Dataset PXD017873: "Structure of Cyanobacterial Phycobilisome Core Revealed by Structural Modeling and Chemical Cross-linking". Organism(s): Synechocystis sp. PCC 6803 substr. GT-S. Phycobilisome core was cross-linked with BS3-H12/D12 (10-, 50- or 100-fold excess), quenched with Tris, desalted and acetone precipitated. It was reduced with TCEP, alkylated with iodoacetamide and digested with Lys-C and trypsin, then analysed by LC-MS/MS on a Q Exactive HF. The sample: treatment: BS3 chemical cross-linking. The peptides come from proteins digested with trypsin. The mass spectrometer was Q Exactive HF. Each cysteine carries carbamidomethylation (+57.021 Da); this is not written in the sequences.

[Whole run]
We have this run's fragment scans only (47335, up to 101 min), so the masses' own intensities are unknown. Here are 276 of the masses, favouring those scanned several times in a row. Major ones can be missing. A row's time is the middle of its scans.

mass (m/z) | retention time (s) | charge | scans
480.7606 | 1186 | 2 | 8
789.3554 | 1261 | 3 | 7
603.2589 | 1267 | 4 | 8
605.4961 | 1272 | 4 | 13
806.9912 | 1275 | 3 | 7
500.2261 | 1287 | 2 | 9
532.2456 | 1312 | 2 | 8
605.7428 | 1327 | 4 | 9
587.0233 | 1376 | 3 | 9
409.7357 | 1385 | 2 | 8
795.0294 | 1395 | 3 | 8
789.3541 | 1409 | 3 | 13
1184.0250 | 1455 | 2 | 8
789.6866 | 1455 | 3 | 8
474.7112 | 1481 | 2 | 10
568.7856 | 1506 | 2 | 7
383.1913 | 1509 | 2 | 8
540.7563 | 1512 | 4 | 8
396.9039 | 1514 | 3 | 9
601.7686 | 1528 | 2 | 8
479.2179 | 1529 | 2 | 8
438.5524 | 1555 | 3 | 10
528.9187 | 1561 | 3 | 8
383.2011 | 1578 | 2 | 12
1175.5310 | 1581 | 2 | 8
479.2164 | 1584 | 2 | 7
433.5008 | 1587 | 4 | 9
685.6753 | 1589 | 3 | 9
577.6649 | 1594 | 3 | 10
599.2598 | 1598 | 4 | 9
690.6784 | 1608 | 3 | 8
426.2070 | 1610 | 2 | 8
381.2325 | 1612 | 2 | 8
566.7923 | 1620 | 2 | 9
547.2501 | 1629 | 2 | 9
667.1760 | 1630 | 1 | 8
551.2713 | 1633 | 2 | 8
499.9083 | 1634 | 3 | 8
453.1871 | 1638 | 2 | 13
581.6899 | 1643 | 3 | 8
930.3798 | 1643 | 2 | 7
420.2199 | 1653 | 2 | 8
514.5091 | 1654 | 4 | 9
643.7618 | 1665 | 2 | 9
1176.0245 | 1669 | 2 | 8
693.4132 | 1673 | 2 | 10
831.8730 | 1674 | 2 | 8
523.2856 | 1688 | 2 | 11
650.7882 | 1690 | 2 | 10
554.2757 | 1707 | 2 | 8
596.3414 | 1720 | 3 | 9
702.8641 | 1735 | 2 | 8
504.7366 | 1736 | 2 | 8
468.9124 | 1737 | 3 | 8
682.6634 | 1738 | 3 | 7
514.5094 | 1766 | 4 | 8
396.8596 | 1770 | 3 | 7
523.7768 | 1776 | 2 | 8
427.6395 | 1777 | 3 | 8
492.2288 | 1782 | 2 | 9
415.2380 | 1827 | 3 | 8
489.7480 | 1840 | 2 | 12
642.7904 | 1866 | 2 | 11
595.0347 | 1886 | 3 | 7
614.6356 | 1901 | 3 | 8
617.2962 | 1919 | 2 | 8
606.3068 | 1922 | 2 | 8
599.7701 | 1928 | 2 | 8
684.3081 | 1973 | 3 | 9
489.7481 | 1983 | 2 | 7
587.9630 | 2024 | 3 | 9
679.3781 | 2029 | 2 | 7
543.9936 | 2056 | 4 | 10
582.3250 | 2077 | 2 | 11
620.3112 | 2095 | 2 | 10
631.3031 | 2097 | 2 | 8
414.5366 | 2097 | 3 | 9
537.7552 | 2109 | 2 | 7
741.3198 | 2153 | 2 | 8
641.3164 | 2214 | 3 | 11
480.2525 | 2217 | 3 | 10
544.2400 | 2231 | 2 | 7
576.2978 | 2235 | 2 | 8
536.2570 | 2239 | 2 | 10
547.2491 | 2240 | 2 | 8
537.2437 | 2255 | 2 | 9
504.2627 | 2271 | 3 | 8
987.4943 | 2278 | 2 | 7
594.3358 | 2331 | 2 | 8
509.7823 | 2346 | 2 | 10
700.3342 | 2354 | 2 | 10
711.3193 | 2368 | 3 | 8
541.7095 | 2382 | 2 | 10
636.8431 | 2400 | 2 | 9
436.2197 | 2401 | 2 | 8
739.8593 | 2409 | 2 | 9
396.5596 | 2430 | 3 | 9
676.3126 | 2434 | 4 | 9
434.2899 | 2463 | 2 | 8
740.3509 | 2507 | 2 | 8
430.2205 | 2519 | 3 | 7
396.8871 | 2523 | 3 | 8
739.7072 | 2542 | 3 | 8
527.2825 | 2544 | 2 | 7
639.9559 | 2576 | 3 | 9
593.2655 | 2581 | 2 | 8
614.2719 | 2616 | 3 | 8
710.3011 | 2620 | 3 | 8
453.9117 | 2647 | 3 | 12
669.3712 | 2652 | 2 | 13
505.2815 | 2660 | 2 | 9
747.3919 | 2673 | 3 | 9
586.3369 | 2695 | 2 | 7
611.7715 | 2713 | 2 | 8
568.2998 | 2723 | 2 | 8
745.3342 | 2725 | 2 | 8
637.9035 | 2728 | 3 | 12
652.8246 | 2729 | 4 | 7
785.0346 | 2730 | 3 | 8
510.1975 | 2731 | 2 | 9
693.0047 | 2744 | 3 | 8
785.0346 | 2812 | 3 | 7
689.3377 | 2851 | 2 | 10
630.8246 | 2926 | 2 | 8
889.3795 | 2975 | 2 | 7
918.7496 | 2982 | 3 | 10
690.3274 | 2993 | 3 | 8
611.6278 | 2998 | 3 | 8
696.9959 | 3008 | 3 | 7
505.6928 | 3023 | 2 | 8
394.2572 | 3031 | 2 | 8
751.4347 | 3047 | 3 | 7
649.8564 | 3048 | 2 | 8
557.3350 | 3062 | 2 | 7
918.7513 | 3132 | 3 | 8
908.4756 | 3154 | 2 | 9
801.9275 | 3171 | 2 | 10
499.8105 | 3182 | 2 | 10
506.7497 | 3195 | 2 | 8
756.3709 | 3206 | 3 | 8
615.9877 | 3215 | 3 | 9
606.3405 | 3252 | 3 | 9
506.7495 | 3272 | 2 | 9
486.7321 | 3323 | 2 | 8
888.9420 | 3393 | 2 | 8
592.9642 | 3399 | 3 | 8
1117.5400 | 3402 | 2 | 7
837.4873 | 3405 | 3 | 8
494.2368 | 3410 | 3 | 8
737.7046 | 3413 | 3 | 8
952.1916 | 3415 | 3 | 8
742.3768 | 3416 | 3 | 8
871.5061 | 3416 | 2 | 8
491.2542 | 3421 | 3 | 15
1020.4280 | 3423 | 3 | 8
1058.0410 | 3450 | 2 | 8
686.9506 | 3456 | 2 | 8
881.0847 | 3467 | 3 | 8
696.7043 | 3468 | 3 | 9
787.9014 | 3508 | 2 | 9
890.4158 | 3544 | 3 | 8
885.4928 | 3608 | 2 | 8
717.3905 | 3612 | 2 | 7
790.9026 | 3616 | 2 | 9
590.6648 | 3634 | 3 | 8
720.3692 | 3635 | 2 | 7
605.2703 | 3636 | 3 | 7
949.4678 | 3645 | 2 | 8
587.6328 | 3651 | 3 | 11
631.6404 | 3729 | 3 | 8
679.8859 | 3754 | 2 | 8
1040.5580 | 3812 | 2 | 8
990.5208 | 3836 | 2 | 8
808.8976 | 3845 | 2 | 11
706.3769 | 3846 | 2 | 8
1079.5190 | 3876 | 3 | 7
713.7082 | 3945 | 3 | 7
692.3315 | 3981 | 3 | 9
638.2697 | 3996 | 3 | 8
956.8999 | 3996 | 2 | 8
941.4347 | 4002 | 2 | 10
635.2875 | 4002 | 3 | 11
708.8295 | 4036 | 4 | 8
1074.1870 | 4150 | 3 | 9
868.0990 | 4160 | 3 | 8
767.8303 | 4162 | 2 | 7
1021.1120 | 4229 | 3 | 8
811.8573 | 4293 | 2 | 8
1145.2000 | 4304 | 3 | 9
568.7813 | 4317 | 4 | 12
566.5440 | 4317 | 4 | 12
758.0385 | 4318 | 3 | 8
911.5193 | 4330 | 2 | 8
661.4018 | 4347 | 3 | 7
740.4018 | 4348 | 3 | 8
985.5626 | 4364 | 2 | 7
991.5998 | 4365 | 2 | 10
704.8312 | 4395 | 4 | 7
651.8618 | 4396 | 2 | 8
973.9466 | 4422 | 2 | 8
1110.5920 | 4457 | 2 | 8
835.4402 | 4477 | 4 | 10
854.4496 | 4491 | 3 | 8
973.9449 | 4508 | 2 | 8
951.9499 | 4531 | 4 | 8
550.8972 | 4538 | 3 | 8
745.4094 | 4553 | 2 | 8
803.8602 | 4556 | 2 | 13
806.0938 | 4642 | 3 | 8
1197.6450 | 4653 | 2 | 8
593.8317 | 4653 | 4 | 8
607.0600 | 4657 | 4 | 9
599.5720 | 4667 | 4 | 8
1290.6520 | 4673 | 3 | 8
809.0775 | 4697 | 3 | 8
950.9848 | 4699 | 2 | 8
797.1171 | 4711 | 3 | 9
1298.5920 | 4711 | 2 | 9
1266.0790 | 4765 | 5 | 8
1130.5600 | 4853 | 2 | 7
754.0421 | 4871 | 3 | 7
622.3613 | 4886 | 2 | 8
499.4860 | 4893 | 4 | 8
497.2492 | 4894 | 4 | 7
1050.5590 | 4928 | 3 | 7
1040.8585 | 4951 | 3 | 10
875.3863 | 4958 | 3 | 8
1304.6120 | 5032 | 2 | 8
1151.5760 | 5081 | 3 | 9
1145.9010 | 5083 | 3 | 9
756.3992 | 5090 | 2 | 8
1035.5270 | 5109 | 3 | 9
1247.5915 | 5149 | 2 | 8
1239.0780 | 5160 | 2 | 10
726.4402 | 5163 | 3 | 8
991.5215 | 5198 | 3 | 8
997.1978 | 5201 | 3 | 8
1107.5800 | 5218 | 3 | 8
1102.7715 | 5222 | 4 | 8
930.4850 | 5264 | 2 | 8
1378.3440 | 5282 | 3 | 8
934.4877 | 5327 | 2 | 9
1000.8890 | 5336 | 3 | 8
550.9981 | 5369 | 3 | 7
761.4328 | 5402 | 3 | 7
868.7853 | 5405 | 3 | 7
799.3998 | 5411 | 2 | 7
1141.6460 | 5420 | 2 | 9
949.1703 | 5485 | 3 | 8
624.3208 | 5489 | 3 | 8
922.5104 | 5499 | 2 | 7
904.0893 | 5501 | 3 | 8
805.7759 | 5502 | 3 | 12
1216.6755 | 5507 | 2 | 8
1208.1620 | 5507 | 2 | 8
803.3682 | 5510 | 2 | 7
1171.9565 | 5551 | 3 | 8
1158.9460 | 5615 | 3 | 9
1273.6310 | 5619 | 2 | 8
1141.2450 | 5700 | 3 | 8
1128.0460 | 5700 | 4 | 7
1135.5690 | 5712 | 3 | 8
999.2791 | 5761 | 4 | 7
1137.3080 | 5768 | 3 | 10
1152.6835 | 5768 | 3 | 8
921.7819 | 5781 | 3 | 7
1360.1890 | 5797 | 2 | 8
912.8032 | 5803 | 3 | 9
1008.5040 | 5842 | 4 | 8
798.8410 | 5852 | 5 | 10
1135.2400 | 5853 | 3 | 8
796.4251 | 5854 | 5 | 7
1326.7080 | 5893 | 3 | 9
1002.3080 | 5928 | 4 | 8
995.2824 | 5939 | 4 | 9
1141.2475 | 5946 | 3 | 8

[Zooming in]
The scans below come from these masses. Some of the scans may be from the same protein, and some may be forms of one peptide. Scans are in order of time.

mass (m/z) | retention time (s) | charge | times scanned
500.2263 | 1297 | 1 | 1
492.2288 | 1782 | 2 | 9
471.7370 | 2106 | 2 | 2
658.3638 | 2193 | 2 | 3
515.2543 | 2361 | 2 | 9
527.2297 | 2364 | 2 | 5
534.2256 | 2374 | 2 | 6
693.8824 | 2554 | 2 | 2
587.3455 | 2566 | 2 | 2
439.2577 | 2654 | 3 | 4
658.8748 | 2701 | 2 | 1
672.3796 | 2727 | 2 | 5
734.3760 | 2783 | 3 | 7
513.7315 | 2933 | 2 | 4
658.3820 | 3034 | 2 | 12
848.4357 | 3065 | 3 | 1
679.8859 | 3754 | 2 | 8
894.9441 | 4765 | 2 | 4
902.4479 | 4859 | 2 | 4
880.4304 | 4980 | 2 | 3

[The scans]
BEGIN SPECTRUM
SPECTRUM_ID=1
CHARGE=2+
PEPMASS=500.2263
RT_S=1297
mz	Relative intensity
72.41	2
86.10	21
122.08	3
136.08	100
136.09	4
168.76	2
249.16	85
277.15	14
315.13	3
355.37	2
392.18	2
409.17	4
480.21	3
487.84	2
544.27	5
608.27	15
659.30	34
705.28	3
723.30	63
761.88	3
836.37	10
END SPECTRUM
Assignment: YLDGAAM[Oxidation]DK
Confidence: 0.99
Protein: Allophycocyanin beta chain (apcB, Q01952)
Peak labels: {"imm Y": 136.08, "a2": 249.16, "y7": 723.30, "y7-CH4SO": 659.30, "imm L/I": 86.10, "y6": 608.27, "b2": 277.15, "y8": 836.37, "y6-CH4SO": 544.27, "y3": 409.17, "y4": 480.21, "y7-H2O": 705.28, "int(DGAA)": 315.13, "b3": 392.18}

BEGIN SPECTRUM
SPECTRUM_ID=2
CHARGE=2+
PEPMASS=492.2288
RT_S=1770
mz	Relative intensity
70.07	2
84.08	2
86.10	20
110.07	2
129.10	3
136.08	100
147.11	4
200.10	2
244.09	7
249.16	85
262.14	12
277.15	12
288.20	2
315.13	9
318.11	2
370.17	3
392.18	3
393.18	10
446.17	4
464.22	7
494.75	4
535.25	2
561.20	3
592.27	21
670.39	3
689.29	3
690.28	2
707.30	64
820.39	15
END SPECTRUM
Compared with scan 1, this peptide measures about 16.00 Da lighter. The peaks in common include that scan's b2 and b3. Moved by the same mass: scan 1's y3 to 393.18, y4 to 464.22, y6 to 592.27, y7 to 707.30, y8 to 820.39.
Assignment: YLDGAAMDK
Confidence: 0.99
Protein: Allophycocyanin beta chain (apcB, Q01952)
Peak labels: {"imm Y": 136.08, "a2": 249.16, "y7": 707.30, "y6": 592.27, "imm L/I": 86.10, "y8": 820.39, "b2": 277.15, "y2": 262.14, "y3": 393.18, "int(DGAA)": 315.13, "int(DGA)": 244.09, "y4": 464.22, "y1": 147.11, "y7-H2O": 689.29, "y1-H2O": 129.10, "b3": 392.18, "int(AMD)": 318.11, "y5": 535.25, "int(GAA)": 200.10, "y7-NH3": 690.28, "imm K-NH3": 84.08}

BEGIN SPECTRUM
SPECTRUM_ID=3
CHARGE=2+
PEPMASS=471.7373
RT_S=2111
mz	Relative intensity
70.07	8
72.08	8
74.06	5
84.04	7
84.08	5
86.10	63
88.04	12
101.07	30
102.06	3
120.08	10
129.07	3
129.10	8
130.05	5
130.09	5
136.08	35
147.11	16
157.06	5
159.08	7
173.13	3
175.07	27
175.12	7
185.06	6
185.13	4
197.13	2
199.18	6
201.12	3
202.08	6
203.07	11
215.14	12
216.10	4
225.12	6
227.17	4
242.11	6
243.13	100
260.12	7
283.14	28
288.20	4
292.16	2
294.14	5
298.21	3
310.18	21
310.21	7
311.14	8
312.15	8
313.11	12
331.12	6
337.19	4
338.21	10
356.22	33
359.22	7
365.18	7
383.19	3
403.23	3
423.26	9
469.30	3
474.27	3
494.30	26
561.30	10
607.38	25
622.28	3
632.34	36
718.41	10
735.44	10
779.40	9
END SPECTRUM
Assignment: YFASGELR
Confidence: 0.90
Protein: Allophycocyanin beta chain (apcB, Q01952)
Peak labels: {"imm L/I": 86.10, "y6": 632.34, "imm Y": 136.08, "a2": 283.14, "y5": 561.30, "imm F": 120.08, "y7": 779.40, "b2": 311.14, "imm E-H2O": 84.04, "y1": 175.12, "int(ASG)": 216.10, "y2": 288.20, "imm E": 102.06, "y4": 474.27}

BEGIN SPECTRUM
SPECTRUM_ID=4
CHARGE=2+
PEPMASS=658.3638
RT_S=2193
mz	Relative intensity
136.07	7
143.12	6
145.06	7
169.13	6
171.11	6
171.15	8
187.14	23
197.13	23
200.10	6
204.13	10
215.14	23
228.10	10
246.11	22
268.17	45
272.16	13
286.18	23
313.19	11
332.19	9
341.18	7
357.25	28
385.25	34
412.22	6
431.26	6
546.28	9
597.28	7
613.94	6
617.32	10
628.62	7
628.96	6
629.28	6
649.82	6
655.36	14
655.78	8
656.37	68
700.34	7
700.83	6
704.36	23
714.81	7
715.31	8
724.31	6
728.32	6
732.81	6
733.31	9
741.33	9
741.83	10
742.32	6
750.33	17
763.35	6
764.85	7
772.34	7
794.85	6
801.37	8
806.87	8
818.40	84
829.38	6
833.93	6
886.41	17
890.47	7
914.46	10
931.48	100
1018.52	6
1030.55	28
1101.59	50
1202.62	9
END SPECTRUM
Assignment: ITAVINSADVQGK
Confidence: 0.99
Protein: Allophycocyanin beta chain (apcB, Q01952)
Peak labels: {"y9": 931.48, "y8": 818.40, "y11": 1101.59, "b3-H2O": 268.17, "b4": 385.25, "y10": 1030.55, "a4": 357.25, "a2": 187.14, "b3": 286.18, "y7": 704.36, "b2-H2O": 197.13, "b2": 215.14, "int(TAV)": 272.16, "y9-NH3": 914.46, "y2": 204.13, "y6": 617.32, "y5": 546.28, "y3": 332.19, "y8-NH3": 801.37, "int(AV)": 171.11, "y4": 431.26, "int(AV-CO)": 143.12}

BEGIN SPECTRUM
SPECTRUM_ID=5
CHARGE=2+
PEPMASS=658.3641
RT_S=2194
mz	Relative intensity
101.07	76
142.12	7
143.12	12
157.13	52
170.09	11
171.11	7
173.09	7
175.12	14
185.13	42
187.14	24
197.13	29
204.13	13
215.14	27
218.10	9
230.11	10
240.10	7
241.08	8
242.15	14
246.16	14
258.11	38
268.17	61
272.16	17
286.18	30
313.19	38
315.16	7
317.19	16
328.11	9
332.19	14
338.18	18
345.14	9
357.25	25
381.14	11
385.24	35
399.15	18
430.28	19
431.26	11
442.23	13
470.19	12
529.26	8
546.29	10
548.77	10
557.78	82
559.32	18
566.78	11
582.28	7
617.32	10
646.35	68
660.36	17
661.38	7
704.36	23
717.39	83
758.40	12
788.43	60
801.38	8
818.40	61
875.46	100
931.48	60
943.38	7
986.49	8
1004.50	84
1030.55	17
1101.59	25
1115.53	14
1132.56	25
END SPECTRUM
Same precursor as scan 4 and at about the same time. Shared peaks include scan 4's y4, y5, y6, y7, y8, y9, y10 and y11.
Assignment: ITAVINSADVQGK
Confidence: 0.99
Protein: Allophycocyanin beta chain (apcB, Q01952)
Peak labels: {"imm Q": 101.07, "b3-H2O": 268.17, "y8": 818.40, "y9": 931.48, "b4": 385.24, "b3": 286.18, "b2-H2O": 197.13, "b2": 215.14, "a4": 357.25, "y11": 1101.59, "a2": 187.14, "y7": 704.36, "y10": 1030.55, "int(TAV)": 272.16, "y3": 332.19, "y2": 204.13, "y4": 431.26, "y6": 617.32, "y5": 546.29, "y5-NH3": 529.26, "y8-NH3": 801.38, "y3-NH3": 315.16}

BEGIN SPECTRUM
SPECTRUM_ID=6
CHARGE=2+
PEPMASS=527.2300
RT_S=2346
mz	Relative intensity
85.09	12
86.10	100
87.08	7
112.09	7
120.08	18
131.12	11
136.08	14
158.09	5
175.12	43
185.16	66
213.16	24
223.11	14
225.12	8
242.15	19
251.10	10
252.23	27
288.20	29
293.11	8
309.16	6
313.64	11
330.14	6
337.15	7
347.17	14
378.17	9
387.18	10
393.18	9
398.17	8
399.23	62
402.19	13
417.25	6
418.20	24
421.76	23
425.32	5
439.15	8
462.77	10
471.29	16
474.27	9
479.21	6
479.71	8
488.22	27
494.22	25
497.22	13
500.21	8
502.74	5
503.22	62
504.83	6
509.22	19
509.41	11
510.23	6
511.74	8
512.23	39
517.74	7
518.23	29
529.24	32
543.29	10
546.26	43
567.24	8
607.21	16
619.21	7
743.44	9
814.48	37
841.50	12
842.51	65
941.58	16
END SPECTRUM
Assignment: unassigned

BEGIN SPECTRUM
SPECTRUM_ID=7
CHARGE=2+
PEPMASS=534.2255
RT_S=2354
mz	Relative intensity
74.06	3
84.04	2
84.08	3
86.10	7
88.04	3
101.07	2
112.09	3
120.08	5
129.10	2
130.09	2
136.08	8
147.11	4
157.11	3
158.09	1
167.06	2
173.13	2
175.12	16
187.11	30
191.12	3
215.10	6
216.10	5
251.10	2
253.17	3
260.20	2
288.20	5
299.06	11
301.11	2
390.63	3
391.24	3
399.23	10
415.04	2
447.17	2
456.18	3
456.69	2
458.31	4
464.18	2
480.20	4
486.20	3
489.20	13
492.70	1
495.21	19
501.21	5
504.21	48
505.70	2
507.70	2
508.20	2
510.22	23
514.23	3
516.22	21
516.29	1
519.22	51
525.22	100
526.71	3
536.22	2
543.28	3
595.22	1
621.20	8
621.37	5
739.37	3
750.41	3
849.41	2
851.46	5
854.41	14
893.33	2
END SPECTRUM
Assignment: no reliable match

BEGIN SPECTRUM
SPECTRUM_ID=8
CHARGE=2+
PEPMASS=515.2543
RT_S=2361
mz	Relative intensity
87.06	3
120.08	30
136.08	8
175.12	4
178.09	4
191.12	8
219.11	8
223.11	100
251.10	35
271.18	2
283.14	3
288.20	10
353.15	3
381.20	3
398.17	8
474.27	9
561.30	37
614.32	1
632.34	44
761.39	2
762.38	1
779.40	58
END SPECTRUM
Relative to scan 3, the neutral mass is about 87.03 Da heavier. The peaks in common include that scan's y1, y2, y4, y5, y6 and y7. Moved by the same mass: that scan's b2 to 398.17 (b3 here).
Assignment: SYFASGELR
Confidence: 0.99
Protein: Allophycocyanin beta chain (apcB, Q01952)
Peak labels: {"a2": 223.11, "y7": 779.40, "y6": 632.34, "y5": 561.30, "b2": 251.10, "imm F": 120.08, "y2": 288.20, "y4": 474.27, "int(FA-CO)": 191.12, "imm Y": 136.08, "b3": 398.17, "int(FA)": 219.11, "y1": 175.12, "y7-H2O++": 381.20, "y2-NH3": 271.18, "y7-H2O": 761.39, "y6-H2O": 614.32, "y7-NH3": 762.38}

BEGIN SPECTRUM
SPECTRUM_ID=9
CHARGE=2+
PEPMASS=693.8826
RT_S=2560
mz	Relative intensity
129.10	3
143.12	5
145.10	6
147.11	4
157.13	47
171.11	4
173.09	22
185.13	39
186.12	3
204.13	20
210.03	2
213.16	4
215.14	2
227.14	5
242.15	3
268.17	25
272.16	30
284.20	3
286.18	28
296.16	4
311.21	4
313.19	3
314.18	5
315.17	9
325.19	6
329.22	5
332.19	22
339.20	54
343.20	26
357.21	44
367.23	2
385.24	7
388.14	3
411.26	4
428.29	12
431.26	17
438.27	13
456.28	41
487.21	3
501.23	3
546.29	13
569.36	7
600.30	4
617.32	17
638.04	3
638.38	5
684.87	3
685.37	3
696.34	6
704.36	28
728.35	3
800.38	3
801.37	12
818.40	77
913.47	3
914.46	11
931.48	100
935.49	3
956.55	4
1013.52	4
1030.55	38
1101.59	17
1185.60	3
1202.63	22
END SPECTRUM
Relative to scan 5, the neutral mass is about 71.04 Da heavier. Recurring here: that scan's y4, y5, y6, y7, y8, y9, y10 and y11. Shifted by that mass: scan 5's b2 to 286.18 (b3 here), b3 to 357.21 (b4 here), b4 to 456.28 (b5 here).
Assignment: AITAVINSADVQGK
Confidence: 0.99
Protein: Allophycocyanin beta chain (apcB, Q01952)
Peak labels: {"y9": 931.48, "y8": 818.40, "b4-H2O": 339.20, "a2": 157.13, "b4": 357.21, "b5": 456.28, "b2": 185.13, "y10": 1030.55, "int(TAV)": 272.16, "y7": 704.36, "b3": 286.18, "b3-H2O": 268.17, "int(TA)": 173.09, "y12": 1202.63, "y3": 332.19, "y2": 204.13, "y11": 1101.59, "y4": 431.26, "y6": 617.32, "b5-H2O": 438.27, "y5": 546.29, "a5": 428.29, "y8-NH3": 801.37, "y9-NH3": 914.46, "y3-NH3": 315.17, "b6": 569.36, "int(ITAV)": 385.24, "int(TA-CO)": 145.10, "int(AV-CO)": 143.12, "y3-H2O": 314.18, "a4": 329.22, "y6-NH3": 600.30, "y10-NH3": 1013.52, "int(VI)": 213.16, "int(AV)": 171.11, "y1": 147.11, "y1-H2O": 129.10, "precursor-NH3++": 685.37, "precursor-H2O++": 684.87, "y9-H2O": 913.47, "int(AVI)": 284.20, "y12-NH3": 1185.60, "int(NSAD)": 388.14, "y2-H2O": 186.12, "int(IT)": 215.14}

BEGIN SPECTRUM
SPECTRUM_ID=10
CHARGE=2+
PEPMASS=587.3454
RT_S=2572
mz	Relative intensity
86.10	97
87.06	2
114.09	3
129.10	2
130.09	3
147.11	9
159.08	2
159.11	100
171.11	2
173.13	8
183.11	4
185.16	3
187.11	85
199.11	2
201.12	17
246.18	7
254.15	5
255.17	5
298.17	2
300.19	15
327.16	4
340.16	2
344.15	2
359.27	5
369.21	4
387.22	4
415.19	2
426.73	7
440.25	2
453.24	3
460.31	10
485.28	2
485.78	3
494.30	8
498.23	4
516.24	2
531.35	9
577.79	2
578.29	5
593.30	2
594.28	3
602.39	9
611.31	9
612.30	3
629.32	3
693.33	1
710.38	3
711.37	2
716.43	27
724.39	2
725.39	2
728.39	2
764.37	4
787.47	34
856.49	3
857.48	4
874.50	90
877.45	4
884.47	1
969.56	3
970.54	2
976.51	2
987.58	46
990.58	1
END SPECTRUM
Assignment: SVISANAATIVK
Confidence: 0.99
Protein: Allophycocyanin beta chain (apcB, Q01952)
Peak labels: {"a2": 159.11, "imm L/I": 86.10, "y9": 874.50, "b2": 187.11, "y10": 987.58, "y8": 787.47, "y7": 716.43, "int(IS)": 201.12, "b3": 300.19, "y4": 460.31, "y6": 602.39, "y1": 147.11, "y5": 531.35, "int(IS-CO)": 173.13, "y10++": 494.30, "y2": 246.18, "y3": 359.27, "b4": 387.22, "b4-H2O": 369.21, "int(IS-H2O)": 183.11, "y9-H2O": 856.49, "y10-NH3++": 485.78, "y1-NH3": 130.09, "imm N": 87.06, "y1-H2O": 129.10, "int(SANA)": 344.15, "b5-H2O": 440.25, "int(SA)": 159.08}

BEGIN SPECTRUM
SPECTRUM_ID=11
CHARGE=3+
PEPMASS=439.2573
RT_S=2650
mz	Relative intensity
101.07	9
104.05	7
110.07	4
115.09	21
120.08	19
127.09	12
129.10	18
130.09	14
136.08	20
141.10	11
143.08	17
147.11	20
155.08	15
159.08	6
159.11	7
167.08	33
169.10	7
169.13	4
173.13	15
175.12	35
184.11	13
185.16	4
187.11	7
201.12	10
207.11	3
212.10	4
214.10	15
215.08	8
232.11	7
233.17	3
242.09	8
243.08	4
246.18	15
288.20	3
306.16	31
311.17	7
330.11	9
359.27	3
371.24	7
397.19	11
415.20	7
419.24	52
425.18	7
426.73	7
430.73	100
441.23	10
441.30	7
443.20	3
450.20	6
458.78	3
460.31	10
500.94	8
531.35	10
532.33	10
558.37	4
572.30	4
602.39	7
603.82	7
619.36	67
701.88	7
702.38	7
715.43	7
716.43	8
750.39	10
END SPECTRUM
Compared with scan 10, the neutral mass is about 142.07 Da heavier. The peaks in common include scan 10's y1, y2, y3, y4, y5, y6 and y7.
Assignment: AASVISANAATIVK
Confidence: 0.99
Protein: Allophycocyanin beta chain (apcB, Q01952)
Peak labels: {"a2": 115.09, "y1": 147.11, "y1-H2O": 129.10, "b2": 143.08, "y2": 246.18, "y1-NH3": 130.09, "y4": 460.31, "y5": 531.35, "y7": 716.43, "b4-H2O": 311.17, "y6": 602.39, "b3-H2O": 212.10, "y3": 359.27}

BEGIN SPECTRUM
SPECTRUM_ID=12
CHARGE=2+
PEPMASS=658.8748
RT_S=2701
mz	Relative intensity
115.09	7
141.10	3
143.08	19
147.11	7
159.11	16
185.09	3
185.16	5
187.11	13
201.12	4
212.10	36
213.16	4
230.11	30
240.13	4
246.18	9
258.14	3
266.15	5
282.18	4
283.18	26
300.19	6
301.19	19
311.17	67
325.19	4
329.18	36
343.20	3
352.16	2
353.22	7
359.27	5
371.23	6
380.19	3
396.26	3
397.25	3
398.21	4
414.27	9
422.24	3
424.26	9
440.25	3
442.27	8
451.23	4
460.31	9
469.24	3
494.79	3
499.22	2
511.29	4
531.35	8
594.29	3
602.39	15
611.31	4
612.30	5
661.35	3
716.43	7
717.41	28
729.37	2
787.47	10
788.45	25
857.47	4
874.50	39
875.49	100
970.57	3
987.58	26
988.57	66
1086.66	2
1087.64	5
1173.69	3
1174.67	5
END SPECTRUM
Against scan 11, this peptide measures about 0.98 Da heavier. The peaks in common include scan 11's b2, y1, y2, y3, y4, y5 and y6. Moved by the same mass: that scan's y7 to 717.41.
Assignment: AASVISAN[Deamidated]AATIVK
Confidence: 0.99
Protein: Allophycocyanin beta chain (apcB, Q01952)
Peak labels: {"y9": 875.49, "b4-H2O": 311.17, "y10": 988.57, "b3-H2O": 212.10, "b4": 329.18, "b3": 230.11, "y7": 717.41, "y8": 788.45, "b2": 143.08, "a4": 301.19, "int(SV-CO)": 159.11, "y6": 602.39, "int(SV)": 187.11, "a5": 414.27, "b5-H2O": 424.26, "y4": 460.31, "y2": 246.18, "y5": 531.35, "b5": 442.27, "y1": 147.11, "a2": 115.09, "int(ASVI)": 371.23, "int(SVI)": 300.19, "y11": 1087.64, "y12": 1174.67, "int(VI-CO)": 185.16, "y3": 359.27, "int(ASV-H2O)": 240.13, "y9-H2O": 857.47, "int(IS)": 201.12, "b6-H2O": 511.29, "int(SVI-H2O)": 282.18, "int(VI)": 213.16, "int(ASV)": 258.14, "y10-H2O": 970.57, "y10++": 494.79}

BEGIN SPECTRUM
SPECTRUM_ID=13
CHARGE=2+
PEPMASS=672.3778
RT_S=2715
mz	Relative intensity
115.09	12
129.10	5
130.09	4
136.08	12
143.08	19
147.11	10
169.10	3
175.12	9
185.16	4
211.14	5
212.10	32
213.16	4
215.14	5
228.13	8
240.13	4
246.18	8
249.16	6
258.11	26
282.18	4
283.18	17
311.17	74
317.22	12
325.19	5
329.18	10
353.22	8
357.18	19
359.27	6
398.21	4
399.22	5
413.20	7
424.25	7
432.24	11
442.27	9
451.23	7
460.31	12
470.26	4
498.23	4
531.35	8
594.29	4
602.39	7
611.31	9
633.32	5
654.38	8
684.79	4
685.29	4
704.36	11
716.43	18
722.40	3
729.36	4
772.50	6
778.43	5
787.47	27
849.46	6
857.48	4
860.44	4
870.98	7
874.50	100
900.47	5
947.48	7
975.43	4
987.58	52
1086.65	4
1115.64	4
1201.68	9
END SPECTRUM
Compared with scan 11, the neutral mass is about 27.99 Da heavier. Shared peaks include scan 11's b2, y1, y2, y3, y4, y5, y6 and y7.
Assignment: AAS[Formyl]VISANAATIVK
Confidence: 0.90
Protein: Allophycocyanin beta chain (apcB, Q01952)
Peak labels: {"y9": 874.50, "y10": 987.58, "y8": 787.47, "b3": 258.11, "b2": 143.08, "b4": 357.18, "y7": 716.43, "a2": 115.09, "y4": 460.31, "y1": 147.11, "a4": 329.18, "y12": 1201.68, "a5": 442.27, "y5": 531.35, "y2": 246.18, "y6": 602.39, "y3": 359.27, "int(AS[Formyl]VI)": 399.22, "y1-H2O": 129.10, "int(TI)": 215.14, "int(VI-CO)": 185.16, "y11": 1086.65, "int(VI)": 213.16, "y9-NH3": 857.48, "y1-NH3": 130.09, "b5": 470.26}

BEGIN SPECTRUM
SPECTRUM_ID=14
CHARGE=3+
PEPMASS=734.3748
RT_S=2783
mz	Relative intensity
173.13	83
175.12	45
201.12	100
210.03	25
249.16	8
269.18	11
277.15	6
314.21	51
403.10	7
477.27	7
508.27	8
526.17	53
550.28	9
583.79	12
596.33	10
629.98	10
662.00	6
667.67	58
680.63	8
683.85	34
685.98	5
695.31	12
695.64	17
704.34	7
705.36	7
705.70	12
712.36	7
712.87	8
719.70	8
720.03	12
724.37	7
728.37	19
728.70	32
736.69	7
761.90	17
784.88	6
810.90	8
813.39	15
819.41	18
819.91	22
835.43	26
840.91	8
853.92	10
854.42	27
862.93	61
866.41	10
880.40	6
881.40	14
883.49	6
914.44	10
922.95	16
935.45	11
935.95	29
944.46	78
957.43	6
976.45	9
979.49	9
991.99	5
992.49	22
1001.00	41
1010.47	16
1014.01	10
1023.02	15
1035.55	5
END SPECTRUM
Assignment: SLLYSDVTRPGGNMYTTR[Methyl]R
Confidence: 0.35
Also possible: other, 0.65
Protein: Allophycocyanin beta chain (apcB, Q01952), if the peptide is right
Peak labels: {"b2": 201.12, "a2": 173.13, "y16++": 944.46, "y15++": 862.93, "y17+++": 667.67, "b3": 314.21, "y1": 175.12, "y17++": 1001.00, "precursor-NH3+++": 728.70, "y16-NH3++": 935.95, "y15-NH3++": 854.42, "y17-NH3++": 992.49, "y14++ 13C": 819.91, "precursor-H2O+++": 728.37, "y14++": 819.41, "y13++": 761.90, "y10++": 583.79, "y16-H2O++": 935.45, "y16+++": 629.98, "y15-H2O++": 853.92, "b18++": 1014.01, "y12++ 13C": 712.87, "y14-NH3++": 810.90, "int(LY-CO)": 249.16, "y12++": 712.36, "b4": 477.27, "int(LY)": 277.15, "b9": 1035.55, "y17-H2O++": 991.99}

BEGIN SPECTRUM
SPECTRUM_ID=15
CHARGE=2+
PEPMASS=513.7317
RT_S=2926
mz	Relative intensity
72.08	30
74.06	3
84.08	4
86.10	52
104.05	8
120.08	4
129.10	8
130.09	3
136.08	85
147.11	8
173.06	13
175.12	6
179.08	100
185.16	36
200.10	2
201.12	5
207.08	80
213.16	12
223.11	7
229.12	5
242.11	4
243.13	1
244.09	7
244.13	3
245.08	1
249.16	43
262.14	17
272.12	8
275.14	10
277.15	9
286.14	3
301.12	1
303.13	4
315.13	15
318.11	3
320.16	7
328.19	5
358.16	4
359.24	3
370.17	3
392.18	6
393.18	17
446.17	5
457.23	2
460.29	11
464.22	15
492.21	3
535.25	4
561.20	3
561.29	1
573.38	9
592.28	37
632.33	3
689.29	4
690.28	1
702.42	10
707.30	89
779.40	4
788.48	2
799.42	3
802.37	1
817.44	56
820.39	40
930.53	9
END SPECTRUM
Against scan 2, this peptide measures about 43.01 Da heavier. Recurring here: that scan's y1, y2, y3, y4, y5, y6, y7 and y8. Moved by the same mass: scan 2's b2 to 320.16.
Assignment: [Carbamyl]-YLDGAAMDK
Confidence: 0.85
Also possible: other, 0.15
Protein: Allophycocyanin beta chain (apcB, Q01952)
Peak labels: {"a1": 179.08, "y7": 707.30, "imm Y": 136.08, "b1": 207.08, "imm L/I": 86.10, "y8": 820.39, "y6": 592.28, "y3": 393.18, "y2": 262.14, "int(DGAA)": 315.13, "y4": 464.22, "int(DG)": 173.06, "y1-H2O": 129.10, "imm M": 104.05, "y1": 147.11, "int(DGA)": 244.09, "b2": 320.16, "int(LD)": 229.12, "int(LD-CO)": 201.12, "imm K-NH3": 84.08, "y7-H2O": 689.29, "y5": 535.25, "int(AMD)": 318.11, "y2-H2O": 244.13, "b4": 492.21, "y1-NH3": 130.09, "int(LDG)": 286.14, "int(GAA)": 200.10, "y8-H2O": 802.37}

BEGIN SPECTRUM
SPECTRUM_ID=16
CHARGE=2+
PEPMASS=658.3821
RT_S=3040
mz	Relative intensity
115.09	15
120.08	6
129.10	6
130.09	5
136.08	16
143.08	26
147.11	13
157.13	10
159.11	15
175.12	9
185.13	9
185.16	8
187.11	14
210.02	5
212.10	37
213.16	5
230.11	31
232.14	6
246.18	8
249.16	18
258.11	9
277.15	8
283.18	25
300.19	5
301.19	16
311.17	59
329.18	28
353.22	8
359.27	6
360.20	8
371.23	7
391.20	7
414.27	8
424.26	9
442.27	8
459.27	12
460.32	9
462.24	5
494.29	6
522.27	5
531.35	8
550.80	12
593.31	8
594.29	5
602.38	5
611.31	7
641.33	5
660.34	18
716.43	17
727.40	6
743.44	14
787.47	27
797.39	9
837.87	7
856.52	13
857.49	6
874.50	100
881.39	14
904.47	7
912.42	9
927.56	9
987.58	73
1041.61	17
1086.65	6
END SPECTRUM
Same neutral mass as scan 11, in a different charge state, but 6 min later. Recurring here: that scan's b2, y1, y2, y3, y5, y6 and y7.
Assignment: AASVISANAATIVK
Confidence: 0.99
Protein: Allophycocyanin beta chain (apcB, Q01952)
Peak labels: {"y9": 874.50, "y10": 987.58, "b4-H2O": 311.17, "b3-H2O": 212.10, "b3": 230.11, "b4": 329.18, "y8": 787.47, "b2": 143.08, "y7": 716.43, "a4": 301.19, "int(SV-CO)": 159.11, "a2": 115.09, "int(SV)": 187.11, "y1": 147.11, "b5-H2O": 424.26, "a5": 414.27, "int(VI-CO)": 185.16, "y5": 531.35, "b5": 442.27, "y2": 246.18, "int(ASVI)": 371.23, "y1-H2O": 129.10, "y11": 1086.65, "y3": 359.27, "y10++": 494.29, "y1-NH3": 130.09, "int(SVI)": 300.19, "int(VI)": 213.16, "y6": 602.38}

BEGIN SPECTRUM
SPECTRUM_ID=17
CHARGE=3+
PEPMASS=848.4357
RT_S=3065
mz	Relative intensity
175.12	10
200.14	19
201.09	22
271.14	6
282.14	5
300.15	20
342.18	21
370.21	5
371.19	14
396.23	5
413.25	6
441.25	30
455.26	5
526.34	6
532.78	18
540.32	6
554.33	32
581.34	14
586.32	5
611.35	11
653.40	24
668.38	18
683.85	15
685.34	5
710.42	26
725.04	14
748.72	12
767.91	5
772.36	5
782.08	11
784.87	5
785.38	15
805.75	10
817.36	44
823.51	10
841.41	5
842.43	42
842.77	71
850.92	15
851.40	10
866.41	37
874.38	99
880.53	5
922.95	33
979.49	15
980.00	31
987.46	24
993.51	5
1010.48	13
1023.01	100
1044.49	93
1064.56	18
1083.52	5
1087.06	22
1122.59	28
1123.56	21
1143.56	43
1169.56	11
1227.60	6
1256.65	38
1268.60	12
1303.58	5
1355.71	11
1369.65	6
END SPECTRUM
Assignment: EAVAKSLLYSDVTRPGGNMYTTR[Methyl]
Confidence: 0.30
Also possible: EAVAKSLLYSDVTR[Methyl]PGGNMYTTR, 0.25; other, 0.45
Protein: Allophycocyanin beta chain (apcB, Q01952), if the peptide is right
Peak labels (best match): {"y18++": 1023.01, "precursor-NH3+++": 842.77, "precursor-H2O+++": 842.43, "y15++": 866.41, "y16++": 922.95, "y17++ 13C": 980.00, "y20++": 1122.59, "y19++": 1087.06, "b2": 201.09, "b3": 300.15, "y12++": 683.85, "y17++": 979.49, "b4": 371.19, "y9": 1010.48, "y20+++": 748.72, "b22-NH3++": 1169.56, "y5": 685.34, "b3-H2O": 282.14, "b6": 586.32, "y14++": 784.87}

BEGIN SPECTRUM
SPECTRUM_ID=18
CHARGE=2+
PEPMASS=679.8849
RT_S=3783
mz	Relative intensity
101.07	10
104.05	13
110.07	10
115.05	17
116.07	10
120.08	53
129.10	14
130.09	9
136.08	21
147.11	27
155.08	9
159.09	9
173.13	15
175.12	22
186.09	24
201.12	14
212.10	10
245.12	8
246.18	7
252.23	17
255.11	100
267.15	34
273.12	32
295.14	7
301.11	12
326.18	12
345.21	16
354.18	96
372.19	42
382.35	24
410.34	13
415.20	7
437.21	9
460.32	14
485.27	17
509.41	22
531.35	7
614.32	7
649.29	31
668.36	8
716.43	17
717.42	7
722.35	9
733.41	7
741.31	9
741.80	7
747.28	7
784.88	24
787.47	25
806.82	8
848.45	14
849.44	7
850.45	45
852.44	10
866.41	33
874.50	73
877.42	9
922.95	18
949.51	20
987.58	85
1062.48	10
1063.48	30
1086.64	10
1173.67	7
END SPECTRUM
Relative to scan 11, this peptide measures about 43.01 Da heavier. Shared peaks include scan 11's y1, y2, y4, y5 and y7. Moved by the same mass: that scan's b2 to 186.09.
Assignment: [Carbamyl]-AASVISANAATIVK
Confidence: 0.90
Protein: Allophycocyanin beta chain (apcB, Q01952)
Peak labels: {"b3-H2O": 255.11, "b4-H2O": 354.18, "y10": 987.58, "y9": 874.50, "b4": 372.19, "b3": 273.12, "y1": 147.11, "y8": 787.47, "b2": 186.09, "b1": 115.05, "b5": 485.27, "y7": 716.43, "int(IS-CO)": 173.13, "int(IS)": 201.12, "y4": 460.32, "y1-H2O": 129.10, "y11": 1086.64, "y1-NH3": 130.09, "a3": 245.12, "y2": 246.18, "y12": 1173.67, "y5": 531.35}

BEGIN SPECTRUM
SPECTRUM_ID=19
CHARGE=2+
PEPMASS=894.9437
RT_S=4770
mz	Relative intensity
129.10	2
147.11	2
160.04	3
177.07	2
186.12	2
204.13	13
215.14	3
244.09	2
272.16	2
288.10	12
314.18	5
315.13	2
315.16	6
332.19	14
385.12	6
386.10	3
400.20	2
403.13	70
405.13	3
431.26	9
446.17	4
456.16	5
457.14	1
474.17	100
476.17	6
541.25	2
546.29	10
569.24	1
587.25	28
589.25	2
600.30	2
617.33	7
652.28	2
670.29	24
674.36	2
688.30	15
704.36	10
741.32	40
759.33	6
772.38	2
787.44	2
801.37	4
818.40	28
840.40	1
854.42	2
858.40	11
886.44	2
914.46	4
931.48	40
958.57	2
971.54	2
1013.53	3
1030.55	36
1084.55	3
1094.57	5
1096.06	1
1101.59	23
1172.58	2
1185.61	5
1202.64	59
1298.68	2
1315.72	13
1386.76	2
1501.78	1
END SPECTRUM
Relative to scan 9, the neutral mass is about 402.12 Da heavier. The peaks in common include scan 9's y5, y6, y7, y8, y9, y10, y11 and y12. Shifted by that mass: scan 9's b2 to 587.25 (b5 here), b3 to 688.30 (b6 here), b4 to 759.33 (b7 here), b5 to 858.40 (b8 here).
Assignment: [Formyl]-MQDAITAVINSADVQGK
Confidence: 0.90
Protein: Allophycocyanin beta chain (apcB, Q01952)
Peak labels: {"b4": 474.17, "b3": 403.13, "y12": 1202.64, "y9": 931.48, "b7-H2O": 741.32, "y10": 1030.55, "y8": 818.40, "b5": 587.25, "b6-H2O": 670.29, "y11": 1101.59, "b6": 688.30, "y3": 332.19, "y13": 1315.72, "y2": 204.13, "b2": 288.10, "b8": 858.40, "y7": 704.36, "y5": 546.29, "y4": 431.26, "y6": 617.33, "b7": 759.33, "b3-H2O": 385.12, "y3-NH3": 315.16, "b4-H2O": 456.16, "y3-H2O": 314.18, "y12-NH3": 1185.61, "a4": 446.17, "y8-NH3": 801.37, "y9-NH3": 914.46, "b3-NH3": 386.10, "int(IT)": 215.14, "y10-NH3": 1013.53, "b1": 160.04, "y6-NH3": 600.30, "int(QD)": 244.09, "y1-H2O": 129.10, "y14": 1386.76, "y2-H2O": 186.12, "y1": 147.11, "int(QDA)": 315.13, "y13-NH3": 1298.68, "y15": 1501.78, "b5-H2O": 569.24}

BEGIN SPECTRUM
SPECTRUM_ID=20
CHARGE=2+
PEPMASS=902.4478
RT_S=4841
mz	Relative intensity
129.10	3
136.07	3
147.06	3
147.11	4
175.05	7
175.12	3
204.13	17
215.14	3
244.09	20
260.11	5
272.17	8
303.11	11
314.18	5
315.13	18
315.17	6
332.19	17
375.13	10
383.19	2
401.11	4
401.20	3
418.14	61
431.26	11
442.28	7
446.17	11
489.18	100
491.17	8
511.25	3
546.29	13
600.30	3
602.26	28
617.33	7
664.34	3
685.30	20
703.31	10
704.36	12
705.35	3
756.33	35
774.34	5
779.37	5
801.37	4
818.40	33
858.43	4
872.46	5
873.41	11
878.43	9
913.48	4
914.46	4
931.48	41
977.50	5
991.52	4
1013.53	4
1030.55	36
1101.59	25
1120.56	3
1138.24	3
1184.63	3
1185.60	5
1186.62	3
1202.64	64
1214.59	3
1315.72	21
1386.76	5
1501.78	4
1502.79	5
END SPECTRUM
Relative to scan 19, the neutral mass is about 15.01 Da heavier. Recurring here: that scan's y8, y9, y10, y11, y12, y13, y14 and y15. Shifted by that mass: that scan's b1 to 175.05, b2 to 303.11, b3 to 418.14, b4 to 489.18, b5 to 602.26.
Assignment: [Carbamyl]-MQDAITAVINSADVQGK
Confidence: 0.90
Protein: Allophycocyanin beta chain (apcB, Q01952)
Peak labels: {"b4": 489.18, "y12": 1202.64, "b3": 418.14, "y9": 931.48, "y10": 1030.55, "b7-H2O": 756.33, "y8": 818.40, "b5": 602.26, "y11": 1101.59, "y13": 1315.72, "int(QD)": 244.09, "b6-H2O": 685.30, "int(QDA)": 315.13, "y3": 332.19, "y2": 204.13, "y5": 546.29, "y7": 704.36, "b8": 873.41, "y4": 431.26, "b2": 303.11, "b6": 703.31, "b1": 175.05, "y6": 617.33, "y3-NH3": 315.17, "b7": 774.34, "y12-NH3": 1185.60, "y3-H2O": 314.18, "y14": 1386.76, "y9-NH3": 914.46, "b3-NH3": 401.11, "y8-NH3": 801.37, "y1": 147.11, "y15": 1501.78, "y10-NH3": 1013.53, "y1-H2O": 129.10, "int(DAIT)": 401.20, "y6-NH3": 600.30, "a1": 147.06, "y12-H2O": 1184.63, "int(IT)": 215.14}

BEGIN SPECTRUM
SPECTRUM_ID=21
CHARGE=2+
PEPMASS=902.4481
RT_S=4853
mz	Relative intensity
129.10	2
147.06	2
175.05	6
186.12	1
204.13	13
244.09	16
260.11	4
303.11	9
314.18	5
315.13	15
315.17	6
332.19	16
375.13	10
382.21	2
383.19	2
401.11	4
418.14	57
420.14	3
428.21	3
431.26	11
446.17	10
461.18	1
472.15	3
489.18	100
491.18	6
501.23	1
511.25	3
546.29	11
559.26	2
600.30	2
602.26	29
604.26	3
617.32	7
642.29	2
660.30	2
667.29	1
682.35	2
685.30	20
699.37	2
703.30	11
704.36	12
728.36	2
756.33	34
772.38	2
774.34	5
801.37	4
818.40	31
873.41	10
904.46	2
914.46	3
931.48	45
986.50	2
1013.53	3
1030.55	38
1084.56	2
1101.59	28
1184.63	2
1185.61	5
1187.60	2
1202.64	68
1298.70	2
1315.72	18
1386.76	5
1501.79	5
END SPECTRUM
The same precursor as scan 20 and at about the same time. The peaks in common include scan 20's y8, y9, y10, y11, y12, y13, y14 and y15.
Assignment: [Carbamyl]-MQDAITAVINSADVQGK
Confidence: 0.90
Protein: Allophycocyanin beta chain (apcB, Q01952)
Peak labels: {"b4": 489.18, "y12": 1202.64, "b3": 418.14, "y9": 931.48, "y10": 1030.55, "b7-H2O": 756.33, "y8": 818.40, "b5": 602.26, "y11": 1101.59, "b6-H2O": 685.30, "y13": 1315.72, "y3": 332.19, "int(QD)": 244.09, "int(QDA)": 315.13, "y2": 204.13, "y7": 704.36, "y5": 546.29, "y4": 431.26, "b6": 703.30, "b8": 873.41, "b2": 303.11, "y6": 617.32, "b1": 175.05, "y3-NH3": 315.17, "y3-H2O": 314.18, "y12-NH3": 1185.61, "b7": 774.34, "y15": 1501.79, "y14": 1386.76, "y8-NH3": 801.37, "b3-NH3": 401.11, "y9-NH3": 914.46, "b4-NH3": 472.15, "y10-NH3": 1013.53, "int(QDAI)": 428.21, "y11-NH3": 1084.56, "y6-NH3": 600.30, "y1-H2O": 129.10, "y12-H2O": 1184.63, "y13-NH3": 1298.70, "a1": 147.06, "b9": 986.50, "a4": 461.18, "y2-H2O": 186.12}

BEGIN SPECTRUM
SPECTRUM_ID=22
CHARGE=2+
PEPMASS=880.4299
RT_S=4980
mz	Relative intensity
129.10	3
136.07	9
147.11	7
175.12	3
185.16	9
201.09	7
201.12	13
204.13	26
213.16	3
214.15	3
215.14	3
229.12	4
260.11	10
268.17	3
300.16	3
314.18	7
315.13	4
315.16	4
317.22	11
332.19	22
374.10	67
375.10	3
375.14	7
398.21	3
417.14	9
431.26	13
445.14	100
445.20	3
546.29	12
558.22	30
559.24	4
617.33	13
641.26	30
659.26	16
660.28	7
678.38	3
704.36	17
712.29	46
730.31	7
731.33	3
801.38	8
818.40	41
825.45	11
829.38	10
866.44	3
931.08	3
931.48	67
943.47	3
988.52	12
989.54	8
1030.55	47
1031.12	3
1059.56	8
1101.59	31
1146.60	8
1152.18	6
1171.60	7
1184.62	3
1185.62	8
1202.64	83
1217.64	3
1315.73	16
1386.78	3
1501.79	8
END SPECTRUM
Compared with scan 19, the neutral mass is about 29.03 Da lighter. The peaks in common include that scan's y8, y9, y10, y11, y12, y13, y14 and y15. Moved by the same mass: scan 19's b3 to 374.10, b4 to 445.14, b5 to 558.22, b6 to 659.26, b7 to 730.31.
Assignment: M[Oxidation]Q[Ammonia-loss]DAITAVINSADVQGK
Confidence: 0.90
Protein: Allophycocyanin beta chain (apcB, Q01952)
Peak labels: {"b4": 445.14, "y12": 1202.64, "b3": 374.10, "y9": 931.48, "y10": 1030.55, "b7-H2O": 712.29, "y8": 818.40, "y11": 1101.59, "b5": 558.22, "b6-H2O": 641.26, "y2": 204.13, "y3": 332.19, "y7": 704.36, "b6": 659.26, "y13": 1315.73, "y4": 431.26, "y6": 617.33, "y5": 546.29, "b8": 829.38, "int(VI-CO)": 185.16, "a4": 417.14, "y15": 1501.79, "y12-NH3": 1185.62, "y8-NH3": 801.38, "b7": 730.31, "y3-H2O": 314.18, "y1": 147.11, "y3-NH3": 315.16, "int(DAI)": 300.16, "int(VI)": 213.16, "y1-H2O": 129.10, "int(IT)": 215.14, "y14": 1386.78, "y12-H2O": 1184.62}

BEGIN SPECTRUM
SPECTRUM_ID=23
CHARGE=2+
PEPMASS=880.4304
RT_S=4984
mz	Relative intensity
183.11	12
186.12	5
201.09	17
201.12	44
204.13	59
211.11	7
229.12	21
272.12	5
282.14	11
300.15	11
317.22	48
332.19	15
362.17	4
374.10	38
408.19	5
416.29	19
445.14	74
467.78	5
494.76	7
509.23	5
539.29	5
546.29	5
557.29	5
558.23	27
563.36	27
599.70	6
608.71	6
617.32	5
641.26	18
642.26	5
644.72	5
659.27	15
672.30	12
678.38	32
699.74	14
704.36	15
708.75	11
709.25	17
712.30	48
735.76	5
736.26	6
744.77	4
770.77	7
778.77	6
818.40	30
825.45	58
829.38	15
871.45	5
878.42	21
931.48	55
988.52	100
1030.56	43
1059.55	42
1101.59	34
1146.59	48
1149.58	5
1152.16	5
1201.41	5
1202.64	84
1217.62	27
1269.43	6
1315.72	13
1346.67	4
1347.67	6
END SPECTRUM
The same precursor as scan 22 and at about the same time. Shared peaks include that scan's y6, y7, y8, y9, y10, y11, y12 and y13.
Assignment: M[Oxidation]Q[Ammonia-loss]DAITAVINSADVQGK
Confidence: 0.75
Also possible: other, 0.25
Protein: Allophycocyanin beta chain (apcB, Q01952), if the peptide is right
Peak labels: {"y12": 1202.64, "b4": 445.14, "y2": 204.13, "y9": 931.48, "b7-H2O": 712.30, "y10": 1030.56, "b3": 374.10, "y11": 1101.59, "y8": 818.40, "b5": 558.23, "b6-H2O": 641.26, "y7": 704.36, "b8": 829.38, "b6": 659.27, "y3": 332.19, "y13": 1315.72, "int(DAI)": 300.15, "y2-H2O": 186.12, "y5": 546.29, "y6": 617.32}

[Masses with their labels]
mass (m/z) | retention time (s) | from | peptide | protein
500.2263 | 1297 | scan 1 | YLDGAAM[Oxidation]DK | apcB
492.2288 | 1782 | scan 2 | YLDGAAMDK | apcB
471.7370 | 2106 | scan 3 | YFASGELR | apcB
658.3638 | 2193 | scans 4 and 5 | ITAVINSADVQGK | apcB
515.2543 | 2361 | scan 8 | SYFASGELR | apcB
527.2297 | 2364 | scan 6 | not assigned | -
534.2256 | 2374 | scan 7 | not assigned | -
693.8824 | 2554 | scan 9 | AITAVINSADVQGK | apcB
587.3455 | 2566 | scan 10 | SVISANAATIVK | apcB
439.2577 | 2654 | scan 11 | AASVISANAATIVK | apcB
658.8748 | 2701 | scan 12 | AASVISAN[Deamidated]AATIVK | apcB
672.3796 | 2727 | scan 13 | AAS[Formyl]VISANAATIVK | apcB
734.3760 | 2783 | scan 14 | SLLYSDVTRPGGNMYTTR[Methyl]R (only a guess) | apcB, if the peptide is right
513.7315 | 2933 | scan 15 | [Carbamyl]-YLDGAAMDK | apcB
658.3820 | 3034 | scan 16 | AASVISANAATIVK | apcB
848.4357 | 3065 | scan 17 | EAVAKSLLYSDVTRPGGNMYTTR[Methyl] (only a guess) | apcB, if the peptide is right
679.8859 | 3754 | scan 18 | [Carbamyl]-AASVISANAATIVK | apcB
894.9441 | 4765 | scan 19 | [Formyl]-MQDAITAVINSADVQGK | apcB
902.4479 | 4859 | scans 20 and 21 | [Carbamyl]-MQDAITAVINSADVQGK | apcB
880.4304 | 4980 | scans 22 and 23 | M[Oxidation]Q[Ammonia-loss]DAITAVINSADVQGK | apcB

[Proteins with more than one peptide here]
- Scans 1, 2, 3, 4, 5, 8, 9, 10, 11, 12, 13, 15, 16, 18, 19, 20, 21 and 22: 8 peptides of Allophycocyanin beta chain (apcB, Q01952). These scans cover residues 1-26, 29-37 and 40-53 of its 161 residues. Scans 14, 17 and 23 may belong here too.